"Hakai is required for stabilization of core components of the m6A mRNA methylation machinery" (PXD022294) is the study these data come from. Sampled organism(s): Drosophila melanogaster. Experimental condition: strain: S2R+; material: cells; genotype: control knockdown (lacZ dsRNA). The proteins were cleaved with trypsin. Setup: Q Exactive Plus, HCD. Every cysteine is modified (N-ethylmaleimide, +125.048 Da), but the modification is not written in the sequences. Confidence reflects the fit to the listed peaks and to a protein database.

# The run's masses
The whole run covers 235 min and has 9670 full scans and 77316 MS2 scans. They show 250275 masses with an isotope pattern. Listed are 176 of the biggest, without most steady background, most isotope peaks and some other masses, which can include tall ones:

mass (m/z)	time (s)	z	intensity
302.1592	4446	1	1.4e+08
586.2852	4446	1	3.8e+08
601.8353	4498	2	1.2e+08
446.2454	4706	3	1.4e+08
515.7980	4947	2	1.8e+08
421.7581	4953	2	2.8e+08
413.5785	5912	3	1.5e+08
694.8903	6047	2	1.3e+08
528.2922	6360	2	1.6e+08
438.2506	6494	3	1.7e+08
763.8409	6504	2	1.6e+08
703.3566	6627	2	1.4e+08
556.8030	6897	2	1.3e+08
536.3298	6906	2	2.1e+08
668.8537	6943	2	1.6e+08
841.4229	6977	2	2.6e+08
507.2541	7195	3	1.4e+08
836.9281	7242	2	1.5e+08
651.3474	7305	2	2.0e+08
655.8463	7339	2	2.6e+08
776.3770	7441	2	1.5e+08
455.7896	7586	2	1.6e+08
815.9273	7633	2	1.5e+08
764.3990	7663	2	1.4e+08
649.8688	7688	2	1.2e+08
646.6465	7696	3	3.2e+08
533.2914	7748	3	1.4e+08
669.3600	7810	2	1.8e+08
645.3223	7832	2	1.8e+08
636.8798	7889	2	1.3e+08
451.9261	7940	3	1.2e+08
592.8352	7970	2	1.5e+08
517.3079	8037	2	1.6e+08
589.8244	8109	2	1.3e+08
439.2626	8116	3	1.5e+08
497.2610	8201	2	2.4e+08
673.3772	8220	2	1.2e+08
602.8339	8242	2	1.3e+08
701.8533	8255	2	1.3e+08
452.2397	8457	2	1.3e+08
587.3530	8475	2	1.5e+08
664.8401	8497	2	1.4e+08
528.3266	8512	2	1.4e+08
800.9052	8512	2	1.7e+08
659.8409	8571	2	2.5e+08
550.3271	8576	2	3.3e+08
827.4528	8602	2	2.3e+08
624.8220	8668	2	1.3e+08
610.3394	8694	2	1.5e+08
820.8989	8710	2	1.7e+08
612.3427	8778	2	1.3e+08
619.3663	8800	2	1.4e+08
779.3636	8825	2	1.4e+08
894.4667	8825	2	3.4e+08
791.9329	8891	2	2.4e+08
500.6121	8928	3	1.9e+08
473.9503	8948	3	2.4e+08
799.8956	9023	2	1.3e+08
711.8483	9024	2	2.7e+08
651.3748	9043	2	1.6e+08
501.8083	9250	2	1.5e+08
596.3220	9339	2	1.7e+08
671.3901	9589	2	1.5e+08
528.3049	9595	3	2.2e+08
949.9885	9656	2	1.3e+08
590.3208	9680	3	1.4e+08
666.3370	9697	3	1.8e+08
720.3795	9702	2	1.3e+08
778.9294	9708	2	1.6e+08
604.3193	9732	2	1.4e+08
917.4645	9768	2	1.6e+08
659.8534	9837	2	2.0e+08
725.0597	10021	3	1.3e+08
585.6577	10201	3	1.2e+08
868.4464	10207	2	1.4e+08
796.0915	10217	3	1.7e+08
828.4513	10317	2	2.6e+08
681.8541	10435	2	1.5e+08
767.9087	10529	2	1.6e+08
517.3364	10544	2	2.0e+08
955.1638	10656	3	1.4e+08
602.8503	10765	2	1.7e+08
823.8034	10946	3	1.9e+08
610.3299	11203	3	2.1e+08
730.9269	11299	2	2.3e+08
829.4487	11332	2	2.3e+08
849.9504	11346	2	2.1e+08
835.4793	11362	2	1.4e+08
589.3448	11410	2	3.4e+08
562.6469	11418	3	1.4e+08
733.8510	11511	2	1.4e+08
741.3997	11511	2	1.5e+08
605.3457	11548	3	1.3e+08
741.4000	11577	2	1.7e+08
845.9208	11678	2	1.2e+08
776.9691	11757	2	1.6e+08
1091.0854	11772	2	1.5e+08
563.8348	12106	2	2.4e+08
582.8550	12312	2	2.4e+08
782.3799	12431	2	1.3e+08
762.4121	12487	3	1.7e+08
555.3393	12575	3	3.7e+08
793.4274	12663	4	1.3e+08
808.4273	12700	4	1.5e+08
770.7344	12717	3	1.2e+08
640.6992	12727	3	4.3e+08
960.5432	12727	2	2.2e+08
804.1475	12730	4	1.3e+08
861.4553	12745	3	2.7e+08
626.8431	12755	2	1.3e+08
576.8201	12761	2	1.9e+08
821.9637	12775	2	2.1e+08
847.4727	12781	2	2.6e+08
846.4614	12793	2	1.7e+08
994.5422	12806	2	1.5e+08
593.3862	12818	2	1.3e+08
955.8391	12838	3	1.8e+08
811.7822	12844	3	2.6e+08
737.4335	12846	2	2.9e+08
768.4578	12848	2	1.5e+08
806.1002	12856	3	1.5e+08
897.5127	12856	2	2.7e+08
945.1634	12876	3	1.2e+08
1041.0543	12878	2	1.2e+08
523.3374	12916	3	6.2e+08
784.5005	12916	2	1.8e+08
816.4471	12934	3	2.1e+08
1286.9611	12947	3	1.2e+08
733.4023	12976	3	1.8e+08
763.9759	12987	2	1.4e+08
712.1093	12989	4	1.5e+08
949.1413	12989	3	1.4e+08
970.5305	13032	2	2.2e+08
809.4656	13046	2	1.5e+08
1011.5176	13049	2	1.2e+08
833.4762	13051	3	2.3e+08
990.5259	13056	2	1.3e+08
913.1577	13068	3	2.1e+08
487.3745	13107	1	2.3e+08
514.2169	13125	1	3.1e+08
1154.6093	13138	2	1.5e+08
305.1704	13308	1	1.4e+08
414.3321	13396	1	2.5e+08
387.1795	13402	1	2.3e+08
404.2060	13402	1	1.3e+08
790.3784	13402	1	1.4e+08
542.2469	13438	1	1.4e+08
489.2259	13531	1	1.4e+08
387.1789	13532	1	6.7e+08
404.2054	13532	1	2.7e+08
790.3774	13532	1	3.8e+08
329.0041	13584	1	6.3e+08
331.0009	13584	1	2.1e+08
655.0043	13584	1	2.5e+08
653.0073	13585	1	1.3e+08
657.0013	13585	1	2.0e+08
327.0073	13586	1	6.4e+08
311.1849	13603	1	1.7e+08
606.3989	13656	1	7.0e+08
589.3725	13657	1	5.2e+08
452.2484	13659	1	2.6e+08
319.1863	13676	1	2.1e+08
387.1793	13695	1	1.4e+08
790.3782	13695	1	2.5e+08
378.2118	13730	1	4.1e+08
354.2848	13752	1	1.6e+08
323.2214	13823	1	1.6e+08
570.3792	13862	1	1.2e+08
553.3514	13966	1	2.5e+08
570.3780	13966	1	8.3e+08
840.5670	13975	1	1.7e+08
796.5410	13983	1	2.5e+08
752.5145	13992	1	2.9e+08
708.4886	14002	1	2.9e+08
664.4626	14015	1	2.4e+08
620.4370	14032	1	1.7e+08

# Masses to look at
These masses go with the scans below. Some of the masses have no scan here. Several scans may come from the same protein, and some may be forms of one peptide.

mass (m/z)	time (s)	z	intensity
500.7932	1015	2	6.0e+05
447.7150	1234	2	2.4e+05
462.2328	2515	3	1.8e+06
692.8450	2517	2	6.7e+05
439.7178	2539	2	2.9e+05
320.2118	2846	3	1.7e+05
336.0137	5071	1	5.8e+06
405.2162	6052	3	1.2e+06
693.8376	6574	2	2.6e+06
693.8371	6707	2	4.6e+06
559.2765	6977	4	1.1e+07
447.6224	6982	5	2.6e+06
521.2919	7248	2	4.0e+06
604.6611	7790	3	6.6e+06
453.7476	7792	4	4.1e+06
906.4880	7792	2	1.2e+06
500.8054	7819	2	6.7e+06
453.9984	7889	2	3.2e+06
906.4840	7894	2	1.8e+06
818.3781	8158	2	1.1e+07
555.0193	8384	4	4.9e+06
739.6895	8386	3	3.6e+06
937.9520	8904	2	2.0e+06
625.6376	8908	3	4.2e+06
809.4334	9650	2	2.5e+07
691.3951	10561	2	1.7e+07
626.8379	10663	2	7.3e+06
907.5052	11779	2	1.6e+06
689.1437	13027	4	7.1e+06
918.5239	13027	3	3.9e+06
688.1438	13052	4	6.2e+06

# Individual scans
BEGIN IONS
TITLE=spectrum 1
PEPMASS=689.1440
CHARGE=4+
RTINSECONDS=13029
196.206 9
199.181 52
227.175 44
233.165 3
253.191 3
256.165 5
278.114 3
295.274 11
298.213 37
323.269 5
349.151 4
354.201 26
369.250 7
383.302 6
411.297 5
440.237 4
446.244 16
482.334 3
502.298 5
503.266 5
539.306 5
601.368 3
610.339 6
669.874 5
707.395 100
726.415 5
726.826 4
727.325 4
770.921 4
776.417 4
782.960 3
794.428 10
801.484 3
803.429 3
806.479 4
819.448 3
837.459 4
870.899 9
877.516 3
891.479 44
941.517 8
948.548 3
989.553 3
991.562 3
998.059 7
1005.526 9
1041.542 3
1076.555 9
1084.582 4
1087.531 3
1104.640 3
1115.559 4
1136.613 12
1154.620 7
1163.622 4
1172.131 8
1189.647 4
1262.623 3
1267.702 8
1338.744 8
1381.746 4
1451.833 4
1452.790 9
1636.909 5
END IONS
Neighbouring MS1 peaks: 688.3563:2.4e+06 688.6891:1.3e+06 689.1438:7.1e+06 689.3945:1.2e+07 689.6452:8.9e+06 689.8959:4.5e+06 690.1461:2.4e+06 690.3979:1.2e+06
Peptide candidates:
- ILAIASW(+3.99)LDILHTLIANPSPAVQHR (strong)
Fragment matches:
a2	199.18
b2	227.18
int AIA	256.17
int SW(+3.99)	278.11
b3	298.21
int ASW(+3.99)	349.15
y6++	354.20
int LAIA	369.25
a4	383.30
b4	411.30
y3	440.24
y8++	446.24
b5	482.33
y9++	503.27
y4	539.31
y5	610.34
y6	707.40
b13++	726.42
y14++	770.92
y7-H2O	776.42
b14++	782.96
y7	794.43
y22+++	819.45
y8	891.48
y17++	941.52
y18-NH3++	989.55
y18++	998.06
y9	1005.53
y10	1076.56
y19-NH3++	1084.58
y20++	1136.61
y21-NH3++	1163.62
y21++	1172.13
y11	1189.65
b13	1451.83

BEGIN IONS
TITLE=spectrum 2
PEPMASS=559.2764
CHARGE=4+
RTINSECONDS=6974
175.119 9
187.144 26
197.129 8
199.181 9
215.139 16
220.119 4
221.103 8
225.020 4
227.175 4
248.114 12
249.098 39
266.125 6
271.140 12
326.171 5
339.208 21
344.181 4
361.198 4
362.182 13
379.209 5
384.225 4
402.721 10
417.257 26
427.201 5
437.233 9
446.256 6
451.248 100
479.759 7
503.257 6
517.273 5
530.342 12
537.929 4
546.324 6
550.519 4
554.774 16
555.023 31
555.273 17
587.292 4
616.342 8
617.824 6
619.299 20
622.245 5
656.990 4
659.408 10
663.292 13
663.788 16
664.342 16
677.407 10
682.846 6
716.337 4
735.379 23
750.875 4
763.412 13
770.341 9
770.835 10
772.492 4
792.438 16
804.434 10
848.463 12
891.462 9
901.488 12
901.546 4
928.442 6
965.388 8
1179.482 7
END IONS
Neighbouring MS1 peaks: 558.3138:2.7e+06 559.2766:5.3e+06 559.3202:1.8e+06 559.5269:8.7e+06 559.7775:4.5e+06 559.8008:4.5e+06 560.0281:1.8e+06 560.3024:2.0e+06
Peptide candidates:
- QHIPEEHELDDVDFINKR (very strong)
Fragment matches:
y1	175.12
b2-H2O	248.11
b2-NH3	249.10
b2	266.13
y5++	339.21
b3-H2O	361.20
b3-NH3	362.18
b3	379.21
y3	417.26
b7-H2O++	427.20
y7++	446.26
y4	530.34
parent-H2O++++	554.77
parent-NH3++++	555.02
parent-NH3++++ isotope	555.27
b5-H2O	587.29
y10++	617.82
y15+++	619.30
int PEEHE	622.25
y16+++	656.99
b11-H2O++	663.29
b11-NH3++	663.79
y5	677.41
b6-H2O	716.34
y12++	750.88
b13-H2O++	770.34
b13-NH3++	770.84
y6	792.44
y15++	928.44
Probable second peptide in the scan: LTEILTQVAK (2+, m/z 558.34): b2 215.14, b3 344.18, y5 546.32, y6 659.41, y7 772.49

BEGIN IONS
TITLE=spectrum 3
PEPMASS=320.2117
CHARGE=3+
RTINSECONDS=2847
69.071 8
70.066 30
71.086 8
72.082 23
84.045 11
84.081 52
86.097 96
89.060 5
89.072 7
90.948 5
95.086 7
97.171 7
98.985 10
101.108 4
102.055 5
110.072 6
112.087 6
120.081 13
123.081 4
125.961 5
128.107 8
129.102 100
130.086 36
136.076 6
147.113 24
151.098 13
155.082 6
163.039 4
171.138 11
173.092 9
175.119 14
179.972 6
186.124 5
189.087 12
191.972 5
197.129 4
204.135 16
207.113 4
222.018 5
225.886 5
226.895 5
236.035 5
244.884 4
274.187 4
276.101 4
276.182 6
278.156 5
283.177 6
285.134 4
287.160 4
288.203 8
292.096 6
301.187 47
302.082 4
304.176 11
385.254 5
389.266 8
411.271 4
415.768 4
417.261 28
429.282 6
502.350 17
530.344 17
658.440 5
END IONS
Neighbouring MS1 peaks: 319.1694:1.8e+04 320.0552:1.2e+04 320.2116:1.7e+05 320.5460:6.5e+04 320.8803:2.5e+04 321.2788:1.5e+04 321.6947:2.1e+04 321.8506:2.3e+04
Peptide candidates:
- RFLIKPGK (very strong)
Fragment matches:
Imm-P	70.07
Imm-K-NH3	84.08
Imm-L/I	86.10
Imm-K	101.11
Imm-R-NH3	112.09
Imm-F	120.08
y1-H2O	129.10
y1-NH3	130.09
y1	147.11
y3++	151.10
int PG	155.08
y2-H2O	186.12
y2	204.14
a2	276.18
y3-H2O	283.18
y3	301.19
b2	304.18
a3	389.27
y4-H2O	411.27
b3	417.26
y4	429.28
a4	502.35
b4	530.34
b5	658.44

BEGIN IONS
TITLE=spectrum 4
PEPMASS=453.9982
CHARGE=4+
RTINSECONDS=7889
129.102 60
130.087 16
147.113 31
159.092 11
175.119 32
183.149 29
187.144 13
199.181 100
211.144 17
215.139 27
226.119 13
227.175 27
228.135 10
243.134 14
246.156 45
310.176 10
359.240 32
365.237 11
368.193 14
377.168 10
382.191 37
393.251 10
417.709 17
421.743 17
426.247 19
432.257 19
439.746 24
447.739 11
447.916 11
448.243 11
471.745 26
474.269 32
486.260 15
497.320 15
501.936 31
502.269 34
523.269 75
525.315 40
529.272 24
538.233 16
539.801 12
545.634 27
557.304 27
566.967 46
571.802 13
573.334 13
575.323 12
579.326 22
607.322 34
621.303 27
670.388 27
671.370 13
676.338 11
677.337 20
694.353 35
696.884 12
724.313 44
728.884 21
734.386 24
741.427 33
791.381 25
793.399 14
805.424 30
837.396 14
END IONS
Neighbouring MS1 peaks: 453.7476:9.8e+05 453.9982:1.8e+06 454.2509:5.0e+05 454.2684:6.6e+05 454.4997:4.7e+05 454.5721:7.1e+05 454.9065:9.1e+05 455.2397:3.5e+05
Peptide candidates:
- LIEDKASIHALM(+15.99)DLAR with an M+1 precursor (very strong)
Fragment matches:
y1	175.12
a2	199.18
b2	227.18
y2	246.16
y3	359.24
y8-CH4SO++	439.75
y12+++	447.92
y8++	471.75
y4	474.27
y13+++	486.26
y14+++	529.27
b10++	539.80
y5-CH4SO	557.30
y15+++	566.97
y10++	571.80
y11-CH4SO++	575.32
y11++	607.32
y5	621.30
y6-CH4SO	670.39
y12++	671.37
y13-CH4SO++	696.88
y13++	728.88
y6	734.39
y7-CH4SO	741.43
y14++	793.40
y7	805.42

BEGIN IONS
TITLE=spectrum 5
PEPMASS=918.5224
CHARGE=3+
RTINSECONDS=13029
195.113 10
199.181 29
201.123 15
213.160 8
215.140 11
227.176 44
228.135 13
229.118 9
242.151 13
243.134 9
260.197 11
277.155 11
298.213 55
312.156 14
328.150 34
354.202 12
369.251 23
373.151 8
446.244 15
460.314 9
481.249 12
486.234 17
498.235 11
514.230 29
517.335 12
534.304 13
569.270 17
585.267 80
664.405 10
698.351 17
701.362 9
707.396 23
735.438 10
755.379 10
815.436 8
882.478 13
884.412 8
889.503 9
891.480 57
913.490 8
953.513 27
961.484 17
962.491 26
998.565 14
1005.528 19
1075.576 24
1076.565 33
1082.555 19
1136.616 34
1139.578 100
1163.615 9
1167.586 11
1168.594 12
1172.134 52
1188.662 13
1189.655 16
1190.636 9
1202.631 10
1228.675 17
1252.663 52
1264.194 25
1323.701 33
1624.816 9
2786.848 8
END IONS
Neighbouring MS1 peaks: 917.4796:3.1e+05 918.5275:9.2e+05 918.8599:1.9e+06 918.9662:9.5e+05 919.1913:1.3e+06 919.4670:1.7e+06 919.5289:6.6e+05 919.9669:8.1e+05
Peptide candidates:
- ILAIASW(+3.99)LDILHTLIANPSPAVQHR (very weak)
Fragment matches:
a2	199.18
b2	227.18
b3	298.21
y6++	354.20
int LAIA	369.25
y8++	446.24
y6	707.40
y8	891.48
y9	1005.53
y10	1076.57
y20++	1136.62
y21-NH3++	1163.62
y21++	1172.13
y11	1189.66
y22++	1228.68
y23++	1264.19

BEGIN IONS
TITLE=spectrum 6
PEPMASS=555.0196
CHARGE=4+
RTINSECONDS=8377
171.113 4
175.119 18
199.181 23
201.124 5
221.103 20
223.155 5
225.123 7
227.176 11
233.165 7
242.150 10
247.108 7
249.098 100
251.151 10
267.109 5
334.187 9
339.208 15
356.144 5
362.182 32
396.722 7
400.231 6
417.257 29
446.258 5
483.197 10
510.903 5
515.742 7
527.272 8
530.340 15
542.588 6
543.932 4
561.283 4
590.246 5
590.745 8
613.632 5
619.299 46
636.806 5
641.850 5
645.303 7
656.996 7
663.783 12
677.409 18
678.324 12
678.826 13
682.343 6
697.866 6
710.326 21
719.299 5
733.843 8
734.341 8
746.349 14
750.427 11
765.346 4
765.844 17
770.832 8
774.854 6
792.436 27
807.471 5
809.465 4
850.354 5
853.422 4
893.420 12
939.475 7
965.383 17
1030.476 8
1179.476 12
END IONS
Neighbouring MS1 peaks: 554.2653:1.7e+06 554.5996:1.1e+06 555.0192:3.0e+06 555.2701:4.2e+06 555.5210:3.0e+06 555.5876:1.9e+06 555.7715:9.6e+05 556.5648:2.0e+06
Relative to scan 2, this peptide measures about 17.03 Da lighter. Shared peaks include that scan's y3, y4, y5, y5++, y6, y7++, y15+++ and y16+++. Shifted by that mass: scan 2's b2 to 249.10, b3 to 362.18.
Peptide candidates:
- (-17.03)-QHIPEEHELDDVDFINKR (very strong)
Fragment matches:
y1	175.12
a2	221.10
int HI-CO	223.16
b2	249.10
int HI	251.15
int EH	267.11
a3	334.19
y5++	339.21
int PEE	356.14
b3	362.18
y6++	396.72
y3-NH3	400.23
y3	417.26
y7++	446.26
y4	530.34
y13+++	543.93
y9++	561.28
y15+++	619.30
y16+++	657.00
b11++	663.78
y5	677.41
y11++	682.34
b13++	770.83
y6	792.44

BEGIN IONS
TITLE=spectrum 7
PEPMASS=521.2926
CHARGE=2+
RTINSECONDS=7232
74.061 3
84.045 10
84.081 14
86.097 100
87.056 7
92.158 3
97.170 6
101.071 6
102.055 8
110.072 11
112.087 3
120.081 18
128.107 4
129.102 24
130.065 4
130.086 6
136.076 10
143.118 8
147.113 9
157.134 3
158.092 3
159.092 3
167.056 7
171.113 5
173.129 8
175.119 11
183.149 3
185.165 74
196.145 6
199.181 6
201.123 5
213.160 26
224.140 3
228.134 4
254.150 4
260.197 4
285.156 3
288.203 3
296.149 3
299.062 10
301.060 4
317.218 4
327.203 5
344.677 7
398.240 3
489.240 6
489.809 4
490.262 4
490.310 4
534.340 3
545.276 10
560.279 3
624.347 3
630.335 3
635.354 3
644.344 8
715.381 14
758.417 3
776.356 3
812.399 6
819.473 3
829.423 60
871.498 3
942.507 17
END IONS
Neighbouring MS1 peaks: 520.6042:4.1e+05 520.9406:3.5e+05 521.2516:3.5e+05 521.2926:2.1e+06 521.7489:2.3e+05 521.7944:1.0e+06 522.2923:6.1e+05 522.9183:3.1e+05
Peptide candidates:
- VLNAVCGLK (very strong)
Fragment matches:
Imm-K-NH3	84.08
Imm-L/I	86.10
Imm-N	87.06
y1-H2O	129.10
y1-NH3	130.09
int AV-CO	143.12
y1	147.11
int AV	171.11
a2	185.17
b2	213.16
int LN	228.13
y2	260.20
int NAV	285.16
y3	317.22
b3	327.20
b4	398.24
y4	545.28
y5	644.34
y6	715.38
y7-NH3	812.40
y7	829.42
y8	942.51

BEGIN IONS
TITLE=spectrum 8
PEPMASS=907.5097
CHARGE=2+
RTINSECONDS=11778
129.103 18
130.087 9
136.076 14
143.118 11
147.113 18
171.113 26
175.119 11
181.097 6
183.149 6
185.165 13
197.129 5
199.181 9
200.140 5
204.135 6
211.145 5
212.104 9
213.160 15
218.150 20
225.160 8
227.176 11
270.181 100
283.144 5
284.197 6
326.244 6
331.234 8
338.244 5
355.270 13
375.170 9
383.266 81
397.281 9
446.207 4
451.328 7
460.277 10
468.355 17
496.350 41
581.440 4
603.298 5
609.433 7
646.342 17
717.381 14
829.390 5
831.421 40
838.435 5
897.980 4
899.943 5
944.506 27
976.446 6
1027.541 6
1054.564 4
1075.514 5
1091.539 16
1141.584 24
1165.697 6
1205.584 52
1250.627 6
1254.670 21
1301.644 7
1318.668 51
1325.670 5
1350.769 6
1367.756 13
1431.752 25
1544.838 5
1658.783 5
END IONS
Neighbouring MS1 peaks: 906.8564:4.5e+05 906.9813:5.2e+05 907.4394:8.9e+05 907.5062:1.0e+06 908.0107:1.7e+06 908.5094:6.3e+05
Peptide candidates:
- GIVIILNM(+15.99)INAGEEIAK (very strong)
Fragment matches:
y1-H2O	129.10
y1-NH3	130.09
a2	143.12
y1	147.11
b2	171.11
int IV-CO	185.17
int II-CO	199.18
y2-H2O	200.14
int IV	213.16
y2	218.15
int II	227.18
b3	270.18
int IVI	326.24
y3	331.23
a4	355.27
int LNM(+15.99)	375.17
b4	383.27
int M(+15.99)INA	446.21
y4	460.28
a5	468.36
b5	496.35
a6	581.44
y11++	603.30
b6	609.43
y6	646.34
y7	717.38
y8	831.42
y9	944.51
y10-CH4SO	1027.54
y10	1091.54
y11-CH4SO	1141.58
y11	1205.58
y12-CH4SO	1254.67
y12-NH3	1301.64
y12	1318.67
y13-CH4SO	1367.76
y13	1431.75
y14	1544.84

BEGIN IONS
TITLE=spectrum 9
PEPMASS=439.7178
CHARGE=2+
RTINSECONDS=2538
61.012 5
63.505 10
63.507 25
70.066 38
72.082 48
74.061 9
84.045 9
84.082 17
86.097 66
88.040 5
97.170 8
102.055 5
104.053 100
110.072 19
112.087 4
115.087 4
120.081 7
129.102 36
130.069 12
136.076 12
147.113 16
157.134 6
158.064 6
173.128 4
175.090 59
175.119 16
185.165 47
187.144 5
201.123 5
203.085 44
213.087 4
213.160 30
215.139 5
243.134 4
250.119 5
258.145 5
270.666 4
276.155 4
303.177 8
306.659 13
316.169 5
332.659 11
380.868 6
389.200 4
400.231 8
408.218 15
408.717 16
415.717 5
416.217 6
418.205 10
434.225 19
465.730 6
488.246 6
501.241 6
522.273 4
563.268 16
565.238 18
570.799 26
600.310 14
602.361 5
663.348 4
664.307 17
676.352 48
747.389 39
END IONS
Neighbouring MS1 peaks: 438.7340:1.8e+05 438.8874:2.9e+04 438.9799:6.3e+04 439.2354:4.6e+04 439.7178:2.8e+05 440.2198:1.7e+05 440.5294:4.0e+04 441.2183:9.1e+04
Peptide candidates:
- MALEGTEK (very strong)
Fragment matches:
Imm-T	74.06
Imm-E-H2O	84.05
Imm-K-NH3	84.08
Imm-L/I	86.10
Imm-E	102.06
Imm-M	104.05
y1-H2O	129.10
y1	147.11
a2	175.09
b2	203.09
int LE-CO	215.14
int LE	243.13
y2-H2O	258.15
y2	276.16
b3	316.17
y4-H2O	416.22
y4	434.23
y5	563.27
y6	676.35
y7	747.39

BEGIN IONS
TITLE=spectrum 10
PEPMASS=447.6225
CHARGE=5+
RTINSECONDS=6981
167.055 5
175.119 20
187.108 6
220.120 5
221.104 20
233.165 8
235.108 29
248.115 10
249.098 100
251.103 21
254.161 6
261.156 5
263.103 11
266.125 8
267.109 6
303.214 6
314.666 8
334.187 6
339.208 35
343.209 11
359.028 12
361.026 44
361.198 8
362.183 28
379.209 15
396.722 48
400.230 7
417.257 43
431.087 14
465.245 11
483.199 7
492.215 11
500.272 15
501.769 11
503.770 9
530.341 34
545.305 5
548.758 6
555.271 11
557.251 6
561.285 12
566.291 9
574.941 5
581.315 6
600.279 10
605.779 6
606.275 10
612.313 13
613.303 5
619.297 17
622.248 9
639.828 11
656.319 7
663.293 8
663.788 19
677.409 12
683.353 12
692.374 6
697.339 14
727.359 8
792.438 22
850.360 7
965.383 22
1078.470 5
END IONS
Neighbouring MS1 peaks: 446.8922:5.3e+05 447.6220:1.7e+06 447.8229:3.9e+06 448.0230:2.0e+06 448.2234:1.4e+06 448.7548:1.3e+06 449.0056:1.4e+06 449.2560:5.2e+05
The same neutral mass as scan 2, at another charge and at about the same time. Shared peaks include that scan's b3, y1, y3, y4, y5, y5++, y6 and y15+++.
Peptide candidates:
- QHIPEEHELDDVDFINKR (very strong)
Fragment matches:
y1	175.12
int DF-CO	235.11
b2-H2O	248.12
b2-NH3	249.10
int DF	263.10
b2	266.13
int EH	267.11
y2	303.21
y5++	339.21
b3-H2O	361.20
b3-NH3	362.18
b3	379.21
y6++	396.72
y3-NH3	400.23
y3	417.26
b8-NH3++	492.22
y8++	503.77
y4	530.34
b9-NH3++	548.76
y9++	561.29
b10-H2O++	605.78
b10-NH3++	606.28
y15+++	619.30
int PEEHE	622.25
b11-H2O++	663.29
b11-NH3++	663.79
y5	677.41
y6	792.44

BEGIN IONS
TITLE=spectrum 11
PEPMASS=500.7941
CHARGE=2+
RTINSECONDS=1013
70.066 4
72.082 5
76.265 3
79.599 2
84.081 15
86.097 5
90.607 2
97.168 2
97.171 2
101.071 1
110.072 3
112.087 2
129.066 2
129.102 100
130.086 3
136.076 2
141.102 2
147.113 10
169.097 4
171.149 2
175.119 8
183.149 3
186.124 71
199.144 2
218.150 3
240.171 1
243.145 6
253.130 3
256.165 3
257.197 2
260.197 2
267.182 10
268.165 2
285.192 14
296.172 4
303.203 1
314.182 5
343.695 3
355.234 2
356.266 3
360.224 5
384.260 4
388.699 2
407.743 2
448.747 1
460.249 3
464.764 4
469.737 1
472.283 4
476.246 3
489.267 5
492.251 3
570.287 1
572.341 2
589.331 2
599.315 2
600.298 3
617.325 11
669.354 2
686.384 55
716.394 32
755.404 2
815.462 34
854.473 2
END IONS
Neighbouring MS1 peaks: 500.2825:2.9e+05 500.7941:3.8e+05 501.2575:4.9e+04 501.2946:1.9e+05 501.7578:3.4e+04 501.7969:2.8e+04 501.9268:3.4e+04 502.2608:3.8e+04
Peptide candidates:
- GKVVQEGGVK (very strong)
Fragment matches:
Imm-V	72.08
Imm-K-NH3	84.08
Imm-Q	101.07
y1-H2O	129.10
y1-NH3	130.09
y1	147.11
b2-NH3	169.10
int VV-CO	171.15
b2	186.12
int VV	199.14
a3	257.20
b3-H2O	267.18
b3-NH3	268.17
b3	285.19
y3	303.20
a4	356.27
y4	360.22
b4	384.26
y9++	472.28
y5	489.27
y6-H2O	599.32
y6-NH3	600.30
y6	617.33
y7	716.39
b8	755.40
y8	815.46
b9	854.47

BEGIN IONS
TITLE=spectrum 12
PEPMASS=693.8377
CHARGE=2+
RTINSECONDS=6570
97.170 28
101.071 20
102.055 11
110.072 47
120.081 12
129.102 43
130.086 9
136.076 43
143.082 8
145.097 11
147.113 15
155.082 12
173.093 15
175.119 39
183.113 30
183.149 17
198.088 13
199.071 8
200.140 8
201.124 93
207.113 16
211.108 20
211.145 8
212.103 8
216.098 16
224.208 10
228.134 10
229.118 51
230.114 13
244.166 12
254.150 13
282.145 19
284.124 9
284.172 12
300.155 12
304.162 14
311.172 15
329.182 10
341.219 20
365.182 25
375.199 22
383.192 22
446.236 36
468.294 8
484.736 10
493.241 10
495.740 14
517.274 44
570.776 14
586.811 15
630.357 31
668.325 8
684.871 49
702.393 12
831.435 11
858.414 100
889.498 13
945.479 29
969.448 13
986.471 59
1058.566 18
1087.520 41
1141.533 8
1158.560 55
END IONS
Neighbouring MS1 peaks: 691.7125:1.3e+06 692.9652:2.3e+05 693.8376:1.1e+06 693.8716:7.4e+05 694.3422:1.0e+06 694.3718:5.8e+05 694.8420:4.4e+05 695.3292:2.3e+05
Peptide candidates:
- EVATQCLAAAER (very strong)
Fragment matches:
Imm-Q	101.07
a1	102.06
int AA	143.08
int AT-CO	145.10
int AT-H2O	155.08
int AT	173.09
y1	175.12
a2	201.12
b2-H2O	211.11
int TQ-H2O	212.10
b2	229.12
int TQ	230.11
b3-H2O	282.15
b3	300.16
y2	304.16
y3	375.20
b4-H2O	383.19
y4	446.24
y8-H2O++	484.74
y5	517.27
y10-H2O++	570.78
y6	630.36
y7	858.41
y8-NH3	969.45
y8	986.47
y9	1087.52
y10-NH3	1141.53
y10	1158.56

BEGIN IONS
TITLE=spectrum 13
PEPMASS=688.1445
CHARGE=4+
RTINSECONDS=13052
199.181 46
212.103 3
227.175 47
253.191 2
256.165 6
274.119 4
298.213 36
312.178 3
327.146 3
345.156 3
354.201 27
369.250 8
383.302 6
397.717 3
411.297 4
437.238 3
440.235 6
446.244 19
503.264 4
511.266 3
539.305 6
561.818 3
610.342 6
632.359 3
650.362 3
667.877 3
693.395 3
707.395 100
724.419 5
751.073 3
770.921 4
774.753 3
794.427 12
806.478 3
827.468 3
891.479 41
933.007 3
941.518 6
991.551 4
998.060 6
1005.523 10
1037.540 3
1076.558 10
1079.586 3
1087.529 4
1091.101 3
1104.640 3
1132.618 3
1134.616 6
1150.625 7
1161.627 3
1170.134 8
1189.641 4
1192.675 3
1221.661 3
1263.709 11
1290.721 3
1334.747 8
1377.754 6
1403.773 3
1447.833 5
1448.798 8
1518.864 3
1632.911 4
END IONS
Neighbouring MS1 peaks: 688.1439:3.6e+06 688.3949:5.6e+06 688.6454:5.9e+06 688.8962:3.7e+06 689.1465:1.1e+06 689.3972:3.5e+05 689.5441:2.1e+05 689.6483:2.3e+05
Compared with scan 1, the neutral mass is about 4.00 Da lighter. Shared peaks include that scan's y8++, y9, y9++, y10, y11, y14++, y17++ and y18++. Shifted by that mass, divided by the ion's charge: scan 1's b13 to 1447.83, b13++ to 724.42, y20++ to 1134.62, y21++ to 1170.13.
Peptide candidates:
- ILAIASWLDILHTLIANPSPAVQHR (very strong)
Fragment matches:
a2	199.18
int NP	212.10
b2	227.18
int AIA	256.17
int SW	274.12
b3	298.21
y2	312.18
int ASW-H2O	327.15
int ASW	345.16
y6++	354.20
int LAIA	369.25
a4	383.30
y7++	397.72
b4	411.30
y8-H2O++	437.24
y3	440.24
y8++	446.24
y9++	503.26
y4	539.31
y5	610.34
y6	707.40
b13++	724.42
y14++	770.92
y7	794.43
y15++	827.47
y8	891.48
y17-NH3++	933.01
y17++	941.52
y18++	998.06
y9	1005.52
y10	1076.56
y19++	1091.10
y20++	1134.62
y21-NH3++	1161.63
y21++	1170.13
y11	1189.64
y13	1403.77
b13	1447.83

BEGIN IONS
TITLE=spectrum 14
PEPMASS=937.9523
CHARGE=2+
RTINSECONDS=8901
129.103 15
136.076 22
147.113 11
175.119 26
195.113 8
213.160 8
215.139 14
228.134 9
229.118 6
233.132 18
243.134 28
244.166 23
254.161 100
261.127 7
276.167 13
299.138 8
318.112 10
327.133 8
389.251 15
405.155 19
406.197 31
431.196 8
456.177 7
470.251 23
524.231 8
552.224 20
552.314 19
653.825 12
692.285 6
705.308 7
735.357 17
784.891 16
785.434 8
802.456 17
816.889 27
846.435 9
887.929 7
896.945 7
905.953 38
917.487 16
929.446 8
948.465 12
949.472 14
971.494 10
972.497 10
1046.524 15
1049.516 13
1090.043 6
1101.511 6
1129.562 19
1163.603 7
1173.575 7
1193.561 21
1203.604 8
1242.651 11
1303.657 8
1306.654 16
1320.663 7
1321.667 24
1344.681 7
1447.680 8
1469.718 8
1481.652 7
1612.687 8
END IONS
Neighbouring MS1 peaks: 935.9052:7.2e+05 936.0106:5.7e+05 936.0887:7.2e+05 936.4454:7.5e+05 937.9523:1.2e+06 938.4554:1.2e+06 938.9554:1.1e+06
Peptide candidates:
- IEYYLM(+15.99)EDHLYLTR (very strong)
Fragment matches:
Imm-Y	136.08
y1	175.12
a2	215.14
b2	243.13
y2	276.17
y3	389.25
b3	406.20
int EYY	456.18
y4	552.31
y10++	653.83
y11++	735.36
y12-CH4SO++	784.89
y6-NH3	785.43
y6	802.46
y12++	816.89
parent-CH4SO++	905.95
y7	917.49
parent-NH3++	929.45
y8	1046.52
y9-CH4SO	1129.56
y9	1193.56
y10-CH4SO	1242.65
y10	1306.65
y11	1469.72

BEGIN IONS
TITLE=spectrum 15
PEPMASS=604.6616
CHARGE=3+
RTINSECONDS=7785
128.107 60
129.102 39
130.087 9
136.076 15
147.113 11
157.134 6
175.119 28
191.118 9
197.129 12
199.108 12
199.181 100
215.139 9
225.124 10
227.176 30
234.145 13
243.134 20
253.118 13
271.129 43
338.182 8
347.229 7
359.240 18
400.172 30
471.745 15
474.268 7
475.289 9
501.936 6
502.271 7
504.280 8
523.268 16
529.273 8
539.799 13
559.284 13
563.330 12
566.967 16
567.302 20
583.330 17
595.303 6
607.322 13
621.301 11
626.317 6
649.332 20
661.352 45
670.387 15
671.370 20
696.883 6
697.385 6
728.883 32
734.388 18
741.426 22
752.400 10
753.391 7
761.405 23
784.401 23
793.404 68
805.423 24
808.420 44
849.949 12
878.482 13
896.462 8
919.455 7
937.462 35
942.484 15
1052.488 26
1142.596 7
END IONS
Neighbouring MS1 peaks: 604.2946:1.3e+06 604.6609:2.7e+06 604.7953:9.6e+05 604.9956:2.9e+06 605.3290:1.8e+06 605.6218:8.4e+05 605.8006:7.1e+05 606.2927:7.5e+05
Peptide candidates:
- LIEDKASIHALM(+15.99)DLAR (very strong)
Fragment matches:
y1	175.12
a2	199.18
int IE-CO	215.14
int IE-H2O	225.12
b2	227.18
int IE	243.13
int SIH	338.18
y3	359.24
y8++	471.75
y4	474.27
b9++	504.28
y14+++	529.27
b10++	539.80
y15+++	566.97
y15+++ isotope	567.30
parent-CH4SO+++	583.33
y11++	607.32
y5	621.30
b12-NH3++	661.35
y6-CH4SO	670.39
y12++	671.37
y13-CH4SO++	696.88
y13-CH4SO++ isotope	697.39
y13++	728.88
y6	734.39
y7-CH4SO	741.43
y14-CH4SO++	761.41
y14-H2O++	784.40
y14++	793.40
y7	805.42
y15++	849.95
y8-CH4SO	878.48
y8	942.48
y10	1142.60

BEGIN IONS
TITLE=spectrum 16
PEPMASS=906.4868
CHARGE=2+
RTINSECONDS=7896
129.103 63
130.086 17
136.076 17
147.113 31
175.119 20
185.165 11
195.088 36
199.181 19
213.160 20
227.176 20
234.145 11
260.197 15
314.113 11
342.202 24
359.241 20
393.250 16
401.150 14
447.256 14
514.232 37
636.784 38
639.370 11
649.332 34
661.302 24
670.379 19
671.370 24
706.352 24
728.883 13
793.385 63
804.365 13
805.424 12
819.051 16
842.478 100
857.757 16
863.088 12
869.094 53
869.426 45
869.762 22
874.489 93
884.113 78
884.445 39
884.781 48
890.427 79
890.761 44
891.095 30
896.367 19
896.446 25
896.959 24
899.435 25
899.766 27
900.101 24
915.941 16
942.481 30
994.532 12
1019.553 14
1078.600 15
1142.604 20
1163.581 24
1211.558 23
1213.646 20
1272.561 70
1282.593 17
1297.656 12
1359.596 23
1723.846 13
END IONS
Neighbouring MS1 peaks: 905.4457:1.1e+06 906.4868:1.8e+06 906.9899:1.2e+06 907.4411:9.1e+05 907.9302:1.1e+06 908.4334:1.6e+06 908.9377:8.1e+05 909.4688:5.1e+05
The same neutral mass as scan 15, in a different charge state, but 2 min later. Recurring here: that scan's b2, y1, y3, y7, y8, y10, y12++ and y13++.
Peptide candidates:
- LIEDKASIHALM(+15.99)DLAR (strong)
Fragment matches:
y1	175.12
a2	199.18
b2	227.18
y3	359.24
y12-CH4SO++	639.37
b6	670.38
y12++	671.37
y13++	728.88
y7	805.42
parent-CH4SO++	874.49
y8	942.48
b10	1078.60
y10	1142.60
y11	1213.65

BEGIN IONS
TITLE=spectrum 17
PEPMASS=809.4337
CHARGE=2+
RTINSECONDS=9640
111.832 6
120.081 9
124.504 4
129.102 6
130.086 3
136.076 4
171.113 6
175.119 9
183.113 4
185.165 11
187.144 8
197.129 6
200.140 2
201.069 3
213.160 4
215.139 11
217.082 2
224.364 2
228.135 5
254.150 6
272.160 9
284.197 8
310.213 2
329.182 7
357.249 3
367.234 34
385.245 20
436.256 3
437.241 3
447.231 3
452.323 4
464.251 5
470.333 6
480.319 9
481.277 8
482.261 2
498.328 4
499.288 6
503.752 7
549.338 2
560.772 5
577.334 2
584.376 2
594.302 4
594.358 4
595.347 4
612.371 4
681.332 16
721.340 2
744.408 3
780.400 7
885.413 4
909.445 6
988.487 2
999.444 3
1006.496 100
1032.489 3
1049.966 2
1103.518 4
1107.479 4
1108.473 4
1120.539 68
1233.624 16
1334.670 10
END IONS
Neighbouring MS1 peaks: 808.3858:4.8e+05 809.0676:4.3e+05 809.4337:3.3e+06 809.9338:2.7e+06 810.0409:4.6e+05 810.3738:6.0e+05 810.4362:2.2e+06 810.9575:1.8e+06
Peptide candidates:
- IGITINPEVSFSGQR (very strong)
Fragment matches:
Imm-F	120.08
b2	171.11
y1	175.12
int IT-CO	187.14
int IT-H2O	197.13
int IN-CO	200.14
int IT	215.14
int IN	228.14
int GIT-H2O	254.15
int GIT	272.16
b3	284.20
int TIN	329.18
a4	357.25
b4-H2O	367.23
b4	385.25
y4	447.23
a5	470.33
b5-H2O	480.32
b5	498.33
y9++	503.75
y10++	560.77
a6	584.38
y5	594.30
b6-H2O	594.36
b6-NH3	595.35
b6	612.37
y6	681.33
y7	780.40
y8	909.45
y9-H2O	988.49
y9	1006.50
y10-NH3	1103.52
y10	1120.54
y11	1233.62
y12	1334.67

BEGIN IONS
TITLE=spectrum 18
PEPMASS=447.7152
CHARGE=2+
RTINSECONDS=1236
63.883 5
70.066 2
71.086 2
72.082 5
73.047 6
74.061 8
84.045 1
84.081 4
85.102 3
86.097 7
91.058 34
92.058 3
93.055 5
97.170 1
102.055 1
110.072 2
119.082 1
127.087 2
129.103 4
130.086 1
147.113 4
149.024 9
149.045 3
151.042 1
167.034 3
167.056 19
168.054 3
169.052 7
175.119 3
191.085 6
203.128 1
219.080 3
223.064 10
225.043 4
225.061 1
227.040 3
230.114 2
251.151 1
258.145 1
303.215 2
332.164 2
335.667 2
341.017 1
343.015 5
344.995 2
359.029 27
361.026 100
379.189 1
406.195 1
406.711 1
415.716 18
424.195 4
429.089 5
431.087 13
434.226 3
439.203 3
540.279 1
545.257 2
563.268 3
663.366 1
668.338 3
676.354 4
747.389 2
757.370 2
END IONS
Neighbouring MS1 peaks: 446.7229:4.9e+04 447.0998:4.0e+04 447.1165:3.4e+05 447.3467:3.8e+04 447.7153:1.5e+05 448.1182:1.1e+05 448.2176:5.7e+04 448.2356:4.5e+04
Against scan 9, the neutral mass is about 15.99 Da heavier. Shared peaks include scan 9's y1, y4, y5, y6 and y7. Moved by the same mass: scan 9's b2 to 219.08, b3 to 332.16.
Peptide candidates:
- M(+15.99)ALEGTEK (strong)
Fragment matches:
Imm-T	74.06
Imm-E-H2O	84.05
Imm-K-NH3	84.08
Imm-L/I	86.10
Imm-E	102.06
y1-H2O	129.10
y1-NH3	130.09
y1	147.11
a2	191.09
b2	219.08
y2-H2O	258.15
b3	332.16
parent-CH4SO++	415.72
y4	434.23
parent-NH3++	439.20
y5-H2O	545.26
y5	563.27
y6	676.35
y7	747.39

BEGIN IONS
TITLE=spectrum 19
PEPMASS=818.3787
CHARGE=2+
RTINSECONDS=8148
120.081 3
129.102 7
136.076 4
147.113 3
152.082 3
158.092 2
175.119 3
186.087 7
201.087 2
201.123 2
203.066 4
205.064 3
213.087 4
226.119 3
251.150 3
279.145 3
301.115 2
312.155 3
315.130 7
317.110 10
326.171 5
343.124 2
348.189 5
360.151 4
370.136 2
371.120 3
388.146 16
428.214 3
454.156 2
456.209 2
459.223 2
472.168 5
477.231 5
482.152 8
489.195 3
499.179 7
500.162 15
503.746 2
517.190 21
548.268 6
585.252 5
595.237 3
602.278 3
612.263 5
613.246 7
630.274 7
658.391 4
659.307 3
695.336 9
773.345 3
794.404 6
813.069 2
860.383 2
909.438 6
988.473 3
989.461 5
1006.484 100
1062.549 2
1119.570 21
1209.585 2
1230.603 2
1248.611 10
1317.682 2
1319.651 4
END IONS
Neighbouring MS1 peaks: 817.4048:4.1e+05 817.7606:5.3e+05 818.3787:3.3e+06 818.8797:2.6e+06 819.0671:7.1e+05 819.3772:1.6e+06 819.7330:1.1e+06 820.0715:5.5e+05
Peptide candidates:
- SDNAEIPDVFAENSK (very strong)
Fragment matches:
Imm-F	120.08
y1-H2O	129.10
y1	147.11
int NA-CO	158.09
int NA	186.09
int AE	201.09
b2	203.07
int PD	213.09
int DNA	301.12
int PDV	312.16
int NAE	315.13
b3	317.11
int IPD	326.17
y3	348.19
a4	360.15
b4-H2O	370.14
b4-NH3	371.12
b4	388.15
int NAEI	428.21
y4-H2O	459.22
y4	477.23
a5	489.20
b5-H2O	499.18
b5-NH3	500.16
y9++	503.75
b5	517.19
y5	548.27
a6	602.28
b6-H2O	612.26
b6-NH3	613.25
b6	630.27
int PDVFAE	659.31
y6	695.34
y7	794.40
y8	909.44
y9-H2O	988.47
y9-NH3	989.46
y9	1006.48
y10	1119.57
y11-H2O	1230.60
y11	1248.61
y12	1319.65

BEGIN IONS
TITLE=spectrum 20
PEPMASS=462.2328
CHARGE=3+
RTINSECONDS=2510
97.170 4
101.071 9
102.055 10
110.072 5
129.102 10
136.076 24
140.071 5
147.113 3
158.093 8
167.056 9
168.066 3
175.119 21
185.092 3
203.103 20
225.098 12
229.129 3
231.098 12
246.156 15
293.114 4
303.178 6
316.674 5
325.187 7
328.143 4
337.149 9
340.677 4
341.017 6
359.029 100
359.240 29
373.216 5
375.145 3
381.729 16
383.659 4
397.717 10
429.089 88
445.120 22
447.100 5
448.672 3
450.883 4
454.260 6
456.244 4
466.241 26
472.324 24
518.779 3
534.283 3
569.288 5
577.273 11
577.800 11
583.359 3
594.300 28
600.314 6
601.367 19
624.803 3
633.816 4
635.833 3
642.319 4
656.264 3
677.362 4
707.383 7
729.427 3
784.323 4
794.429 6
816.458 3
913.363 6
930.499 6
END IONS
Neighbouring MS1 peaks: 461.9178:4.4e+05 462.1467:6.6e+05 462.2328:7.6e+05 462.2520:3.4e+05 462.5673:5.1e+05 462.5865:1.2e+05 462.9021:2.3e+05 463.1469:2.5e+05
Peptide candidates:
- TESHNSQELIAR (very strong)
Fragment matches:
Imm-Q	101.07
Imm-E	102.06
Imm-H	110.07
y1-NH3	158.09
y1	175.12
a2	203.10
y2-NH3	229.13
b2	231.10
y2	246.16
y3	359.24
b7-H2O++	383.66
b8-NH3++	448.67
y4	472.32
y9++	534.28
y10-NH3++	569.29
y10++	577.80
y5-H2O	583.36
y5	601.37
y11++	642.32
b6	656.26
y6	729.43
b7	784.32
y7	816.46
b8	913.36
y8	930.50

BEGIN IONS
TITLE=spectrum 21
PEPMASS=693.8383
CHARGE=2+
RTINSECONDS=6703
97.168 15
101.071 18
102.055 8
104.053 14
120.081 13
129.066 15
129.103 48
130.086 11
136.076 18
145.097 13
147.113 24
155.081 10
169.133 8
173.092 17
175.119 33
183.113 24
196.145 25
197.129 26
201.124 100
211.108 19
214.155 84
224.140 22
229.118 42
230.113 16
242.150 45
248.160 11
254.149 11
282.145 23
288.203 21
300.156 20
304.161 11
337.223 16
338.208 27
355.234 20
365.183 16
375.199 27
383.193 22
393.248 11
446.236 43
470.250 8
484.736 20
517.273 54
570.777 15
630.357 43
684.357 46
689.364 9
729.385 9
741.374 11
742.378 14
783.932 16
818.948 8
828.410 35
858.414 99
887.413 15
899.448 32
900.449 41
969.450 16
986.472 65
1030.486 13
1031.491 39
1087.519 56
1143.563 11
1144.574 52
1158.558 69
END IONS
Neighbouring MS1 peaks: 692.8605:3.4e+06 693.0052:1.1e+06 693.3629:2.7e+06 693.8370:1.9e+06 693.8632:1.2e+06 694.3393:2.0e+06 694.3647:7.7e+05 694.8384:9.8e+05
The same precursor as scan 12, but 2 min later. Recurring here: scan 12's y3, y4, y5, y6, y7, y8, y9 and y10.
Peptide candidates:
- EVATQCLAAAER (very strong)
Fragment matches:
Imm-Q	101.07
a1	102.06
int AT-CO	145.10
int AT-H2O	155.08
int AT	173.09
y1	175.12
a2	201.12
b2-H2O	211.11
b2	229.12
int TQ	230.11
b3-H2O	282.15
b3	300.16
y2	304.16
y3	375.20
b4-H2O	383.19
y4	446.24
y8-H2O++	484.74
y5	517.27
y10-H2O++	570.78
y6	630.36
y7	858.41
y8-NH3	969.45
y8	986.47
y9	1087.52
y10	1158.56
Probable second peptide in the scan: QILMASGSTTFTK (2+, m/z 692.86): y1 147.11, b2 242.15, y2 248.16, b3 355.23, y6 684.36, y7 741.37, y8 828.41, y9 899.45, y10 1030.49

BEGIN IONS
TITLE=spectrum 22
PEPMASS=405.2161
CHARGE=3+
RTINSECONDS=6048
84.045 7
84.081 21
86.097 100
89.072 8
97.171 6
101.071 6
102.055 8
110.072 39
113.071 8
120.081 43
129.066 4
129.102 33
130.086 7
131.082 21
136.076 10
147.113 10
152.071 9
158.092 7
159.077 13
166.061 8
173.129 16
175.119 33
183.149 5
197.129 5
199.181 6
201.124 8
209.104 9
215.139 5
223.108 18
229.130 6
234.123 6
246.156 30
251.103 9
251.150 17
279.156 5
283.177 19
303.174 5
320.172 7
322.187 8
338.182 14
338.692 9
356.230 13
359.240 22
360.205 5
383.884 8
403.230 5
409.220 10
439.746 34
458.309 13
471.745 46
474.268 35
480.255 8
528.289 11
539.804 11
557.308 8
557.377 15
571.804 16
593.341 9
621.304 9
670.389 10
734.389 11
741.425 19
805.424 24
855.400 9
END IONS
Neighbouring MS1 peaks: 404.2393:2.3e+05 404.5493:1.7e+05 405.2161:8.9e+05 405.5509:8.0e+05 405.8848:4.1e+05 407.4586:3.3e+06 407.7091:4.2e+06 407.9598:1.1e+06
Compared with scan 16, this peptide measures about 598.33 Da lighter. The peaks in common include scan 16's y1, y3 and y7. Moved by the same mass: scan 16's b10 to 480.26 (b5 here).
Peptide candidates:
- ASIHALM(+15.99)DLAR (very strong)
Fragment matches:
Imm-L/I	86.10
Imm-H	110.07
a2	131.08
y1-NH3	158.09
b2	159.08
int SI-CO	173.13
y1	175.12
int SI	201.12
int HA	209.10
y2-NH3	229.13
y2	246.16
int IH	251.15
int SIH-H2O	320.17
int IHA	322.19
int SIH	338.18
y3	359.24
parent-CH4SO+++	383.88
b4	409.22
y8-CH4SO++	439.75
y8++	471.75
y4	474.27
b5	480.26
y9++	528.29
y10-CH4SO++	539.80
y5-CH4SO	557.31
y10++	571.80
b6	593.34
y5	621.30
y6-CH4SO	670.39
y6	734.39
y7-CH4SO	741.43
y7	805.42
b8	855.40

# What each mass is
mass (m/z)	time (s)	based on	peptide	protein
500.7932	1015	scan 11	GKVVQEGGVK	unc-45
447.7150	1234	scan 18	M(+15.99)ALEGTEK	unc-45
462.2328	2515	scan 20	TESHNSQELIAR	unc-45
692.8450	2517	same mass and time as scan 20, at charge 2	TESHNSQELIAR	unc-45
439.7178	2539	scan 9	MALEGTEK	unc-45
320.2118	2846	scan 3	RFLIKPGK	unc-45
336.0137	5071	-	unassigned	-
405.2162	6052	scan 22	ASIHALM(+15.99)DLAR	unc-45
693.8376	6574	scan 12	EVATQCLAAAER	unc-45
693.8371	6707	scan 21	EVATQCLAAAER	unc-45
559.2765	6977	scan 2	QHIPEEHELDDVDFINKR	unc-45
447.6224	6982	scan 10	QHIPEEHELDDVDFINKR	unc-45
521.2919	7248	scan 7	VLNAVCGLK	unc-45
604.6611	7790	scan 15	LIEDKASIHALM(+15.99)DLAR	unc-45
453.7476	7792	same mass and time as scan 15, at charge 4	LIEDKASIHALM(+15.99)DLAR	unc-45
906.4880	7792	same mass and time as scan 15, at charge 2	LIEDKASIHALM(+15.99)DLAR	unc-45
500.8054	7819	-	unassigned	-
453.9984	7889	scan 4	LIEDKASIHALM(+15.99)DLAR with an M+1 precursor	unc-45
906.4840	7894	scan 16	LIEDKASIHALM(+15.99)DLAR	unc-45
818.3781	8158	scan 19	SDNAEIPDVFAENSK	unc-45
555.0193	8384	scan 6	(-17.03)-QHIPEEHELDDVDFINKR	unc-45
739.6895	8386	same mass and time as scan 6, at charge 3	(-17.03)-QHIPEEHELDDVDFINKR	unc-45
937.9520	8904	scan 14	IEYYLM(+15.99)EDHLYLTR	unc-45
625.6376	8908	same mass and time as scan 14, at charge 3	IEYYLM(+15.99)EDHLYLTR	unc-45
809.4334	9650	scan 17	IGITINPEVSFSGQR	unc-45
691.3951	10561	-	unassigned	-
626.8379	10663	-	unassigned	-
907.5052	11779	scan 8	GIVIILNM(+15.99)INAGEEIAK	unc-45
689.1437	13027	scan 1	ILAIASW(+3.99)LDILHTLIANPSPAVQHR	unc-45
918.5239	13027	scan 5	ILAIASW(+3.99)LDILHTLIANPSPAVQHR (only a guess)	unc-45, if the peptide is right
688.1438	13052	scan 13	ILAIASWLDILHTLIANPSPAVQHR	unc-45

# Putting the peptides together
- Scans 1, 2, 3, 4, 6, 7, 8, 9, 10, 11, 12, 13, 14, 15, 16, 17, 18, 19, 20, 21 and 22: 14 peptides of SD10334p (unc-45, Q960B1). These scans cover residues 521-528, 553-568, 607-624, 643-663, 667-676, 681-688, 700-714, 765-778, 840-881, 908-919 and 926-940 of its 947 residues. Scan 5 may belong here too.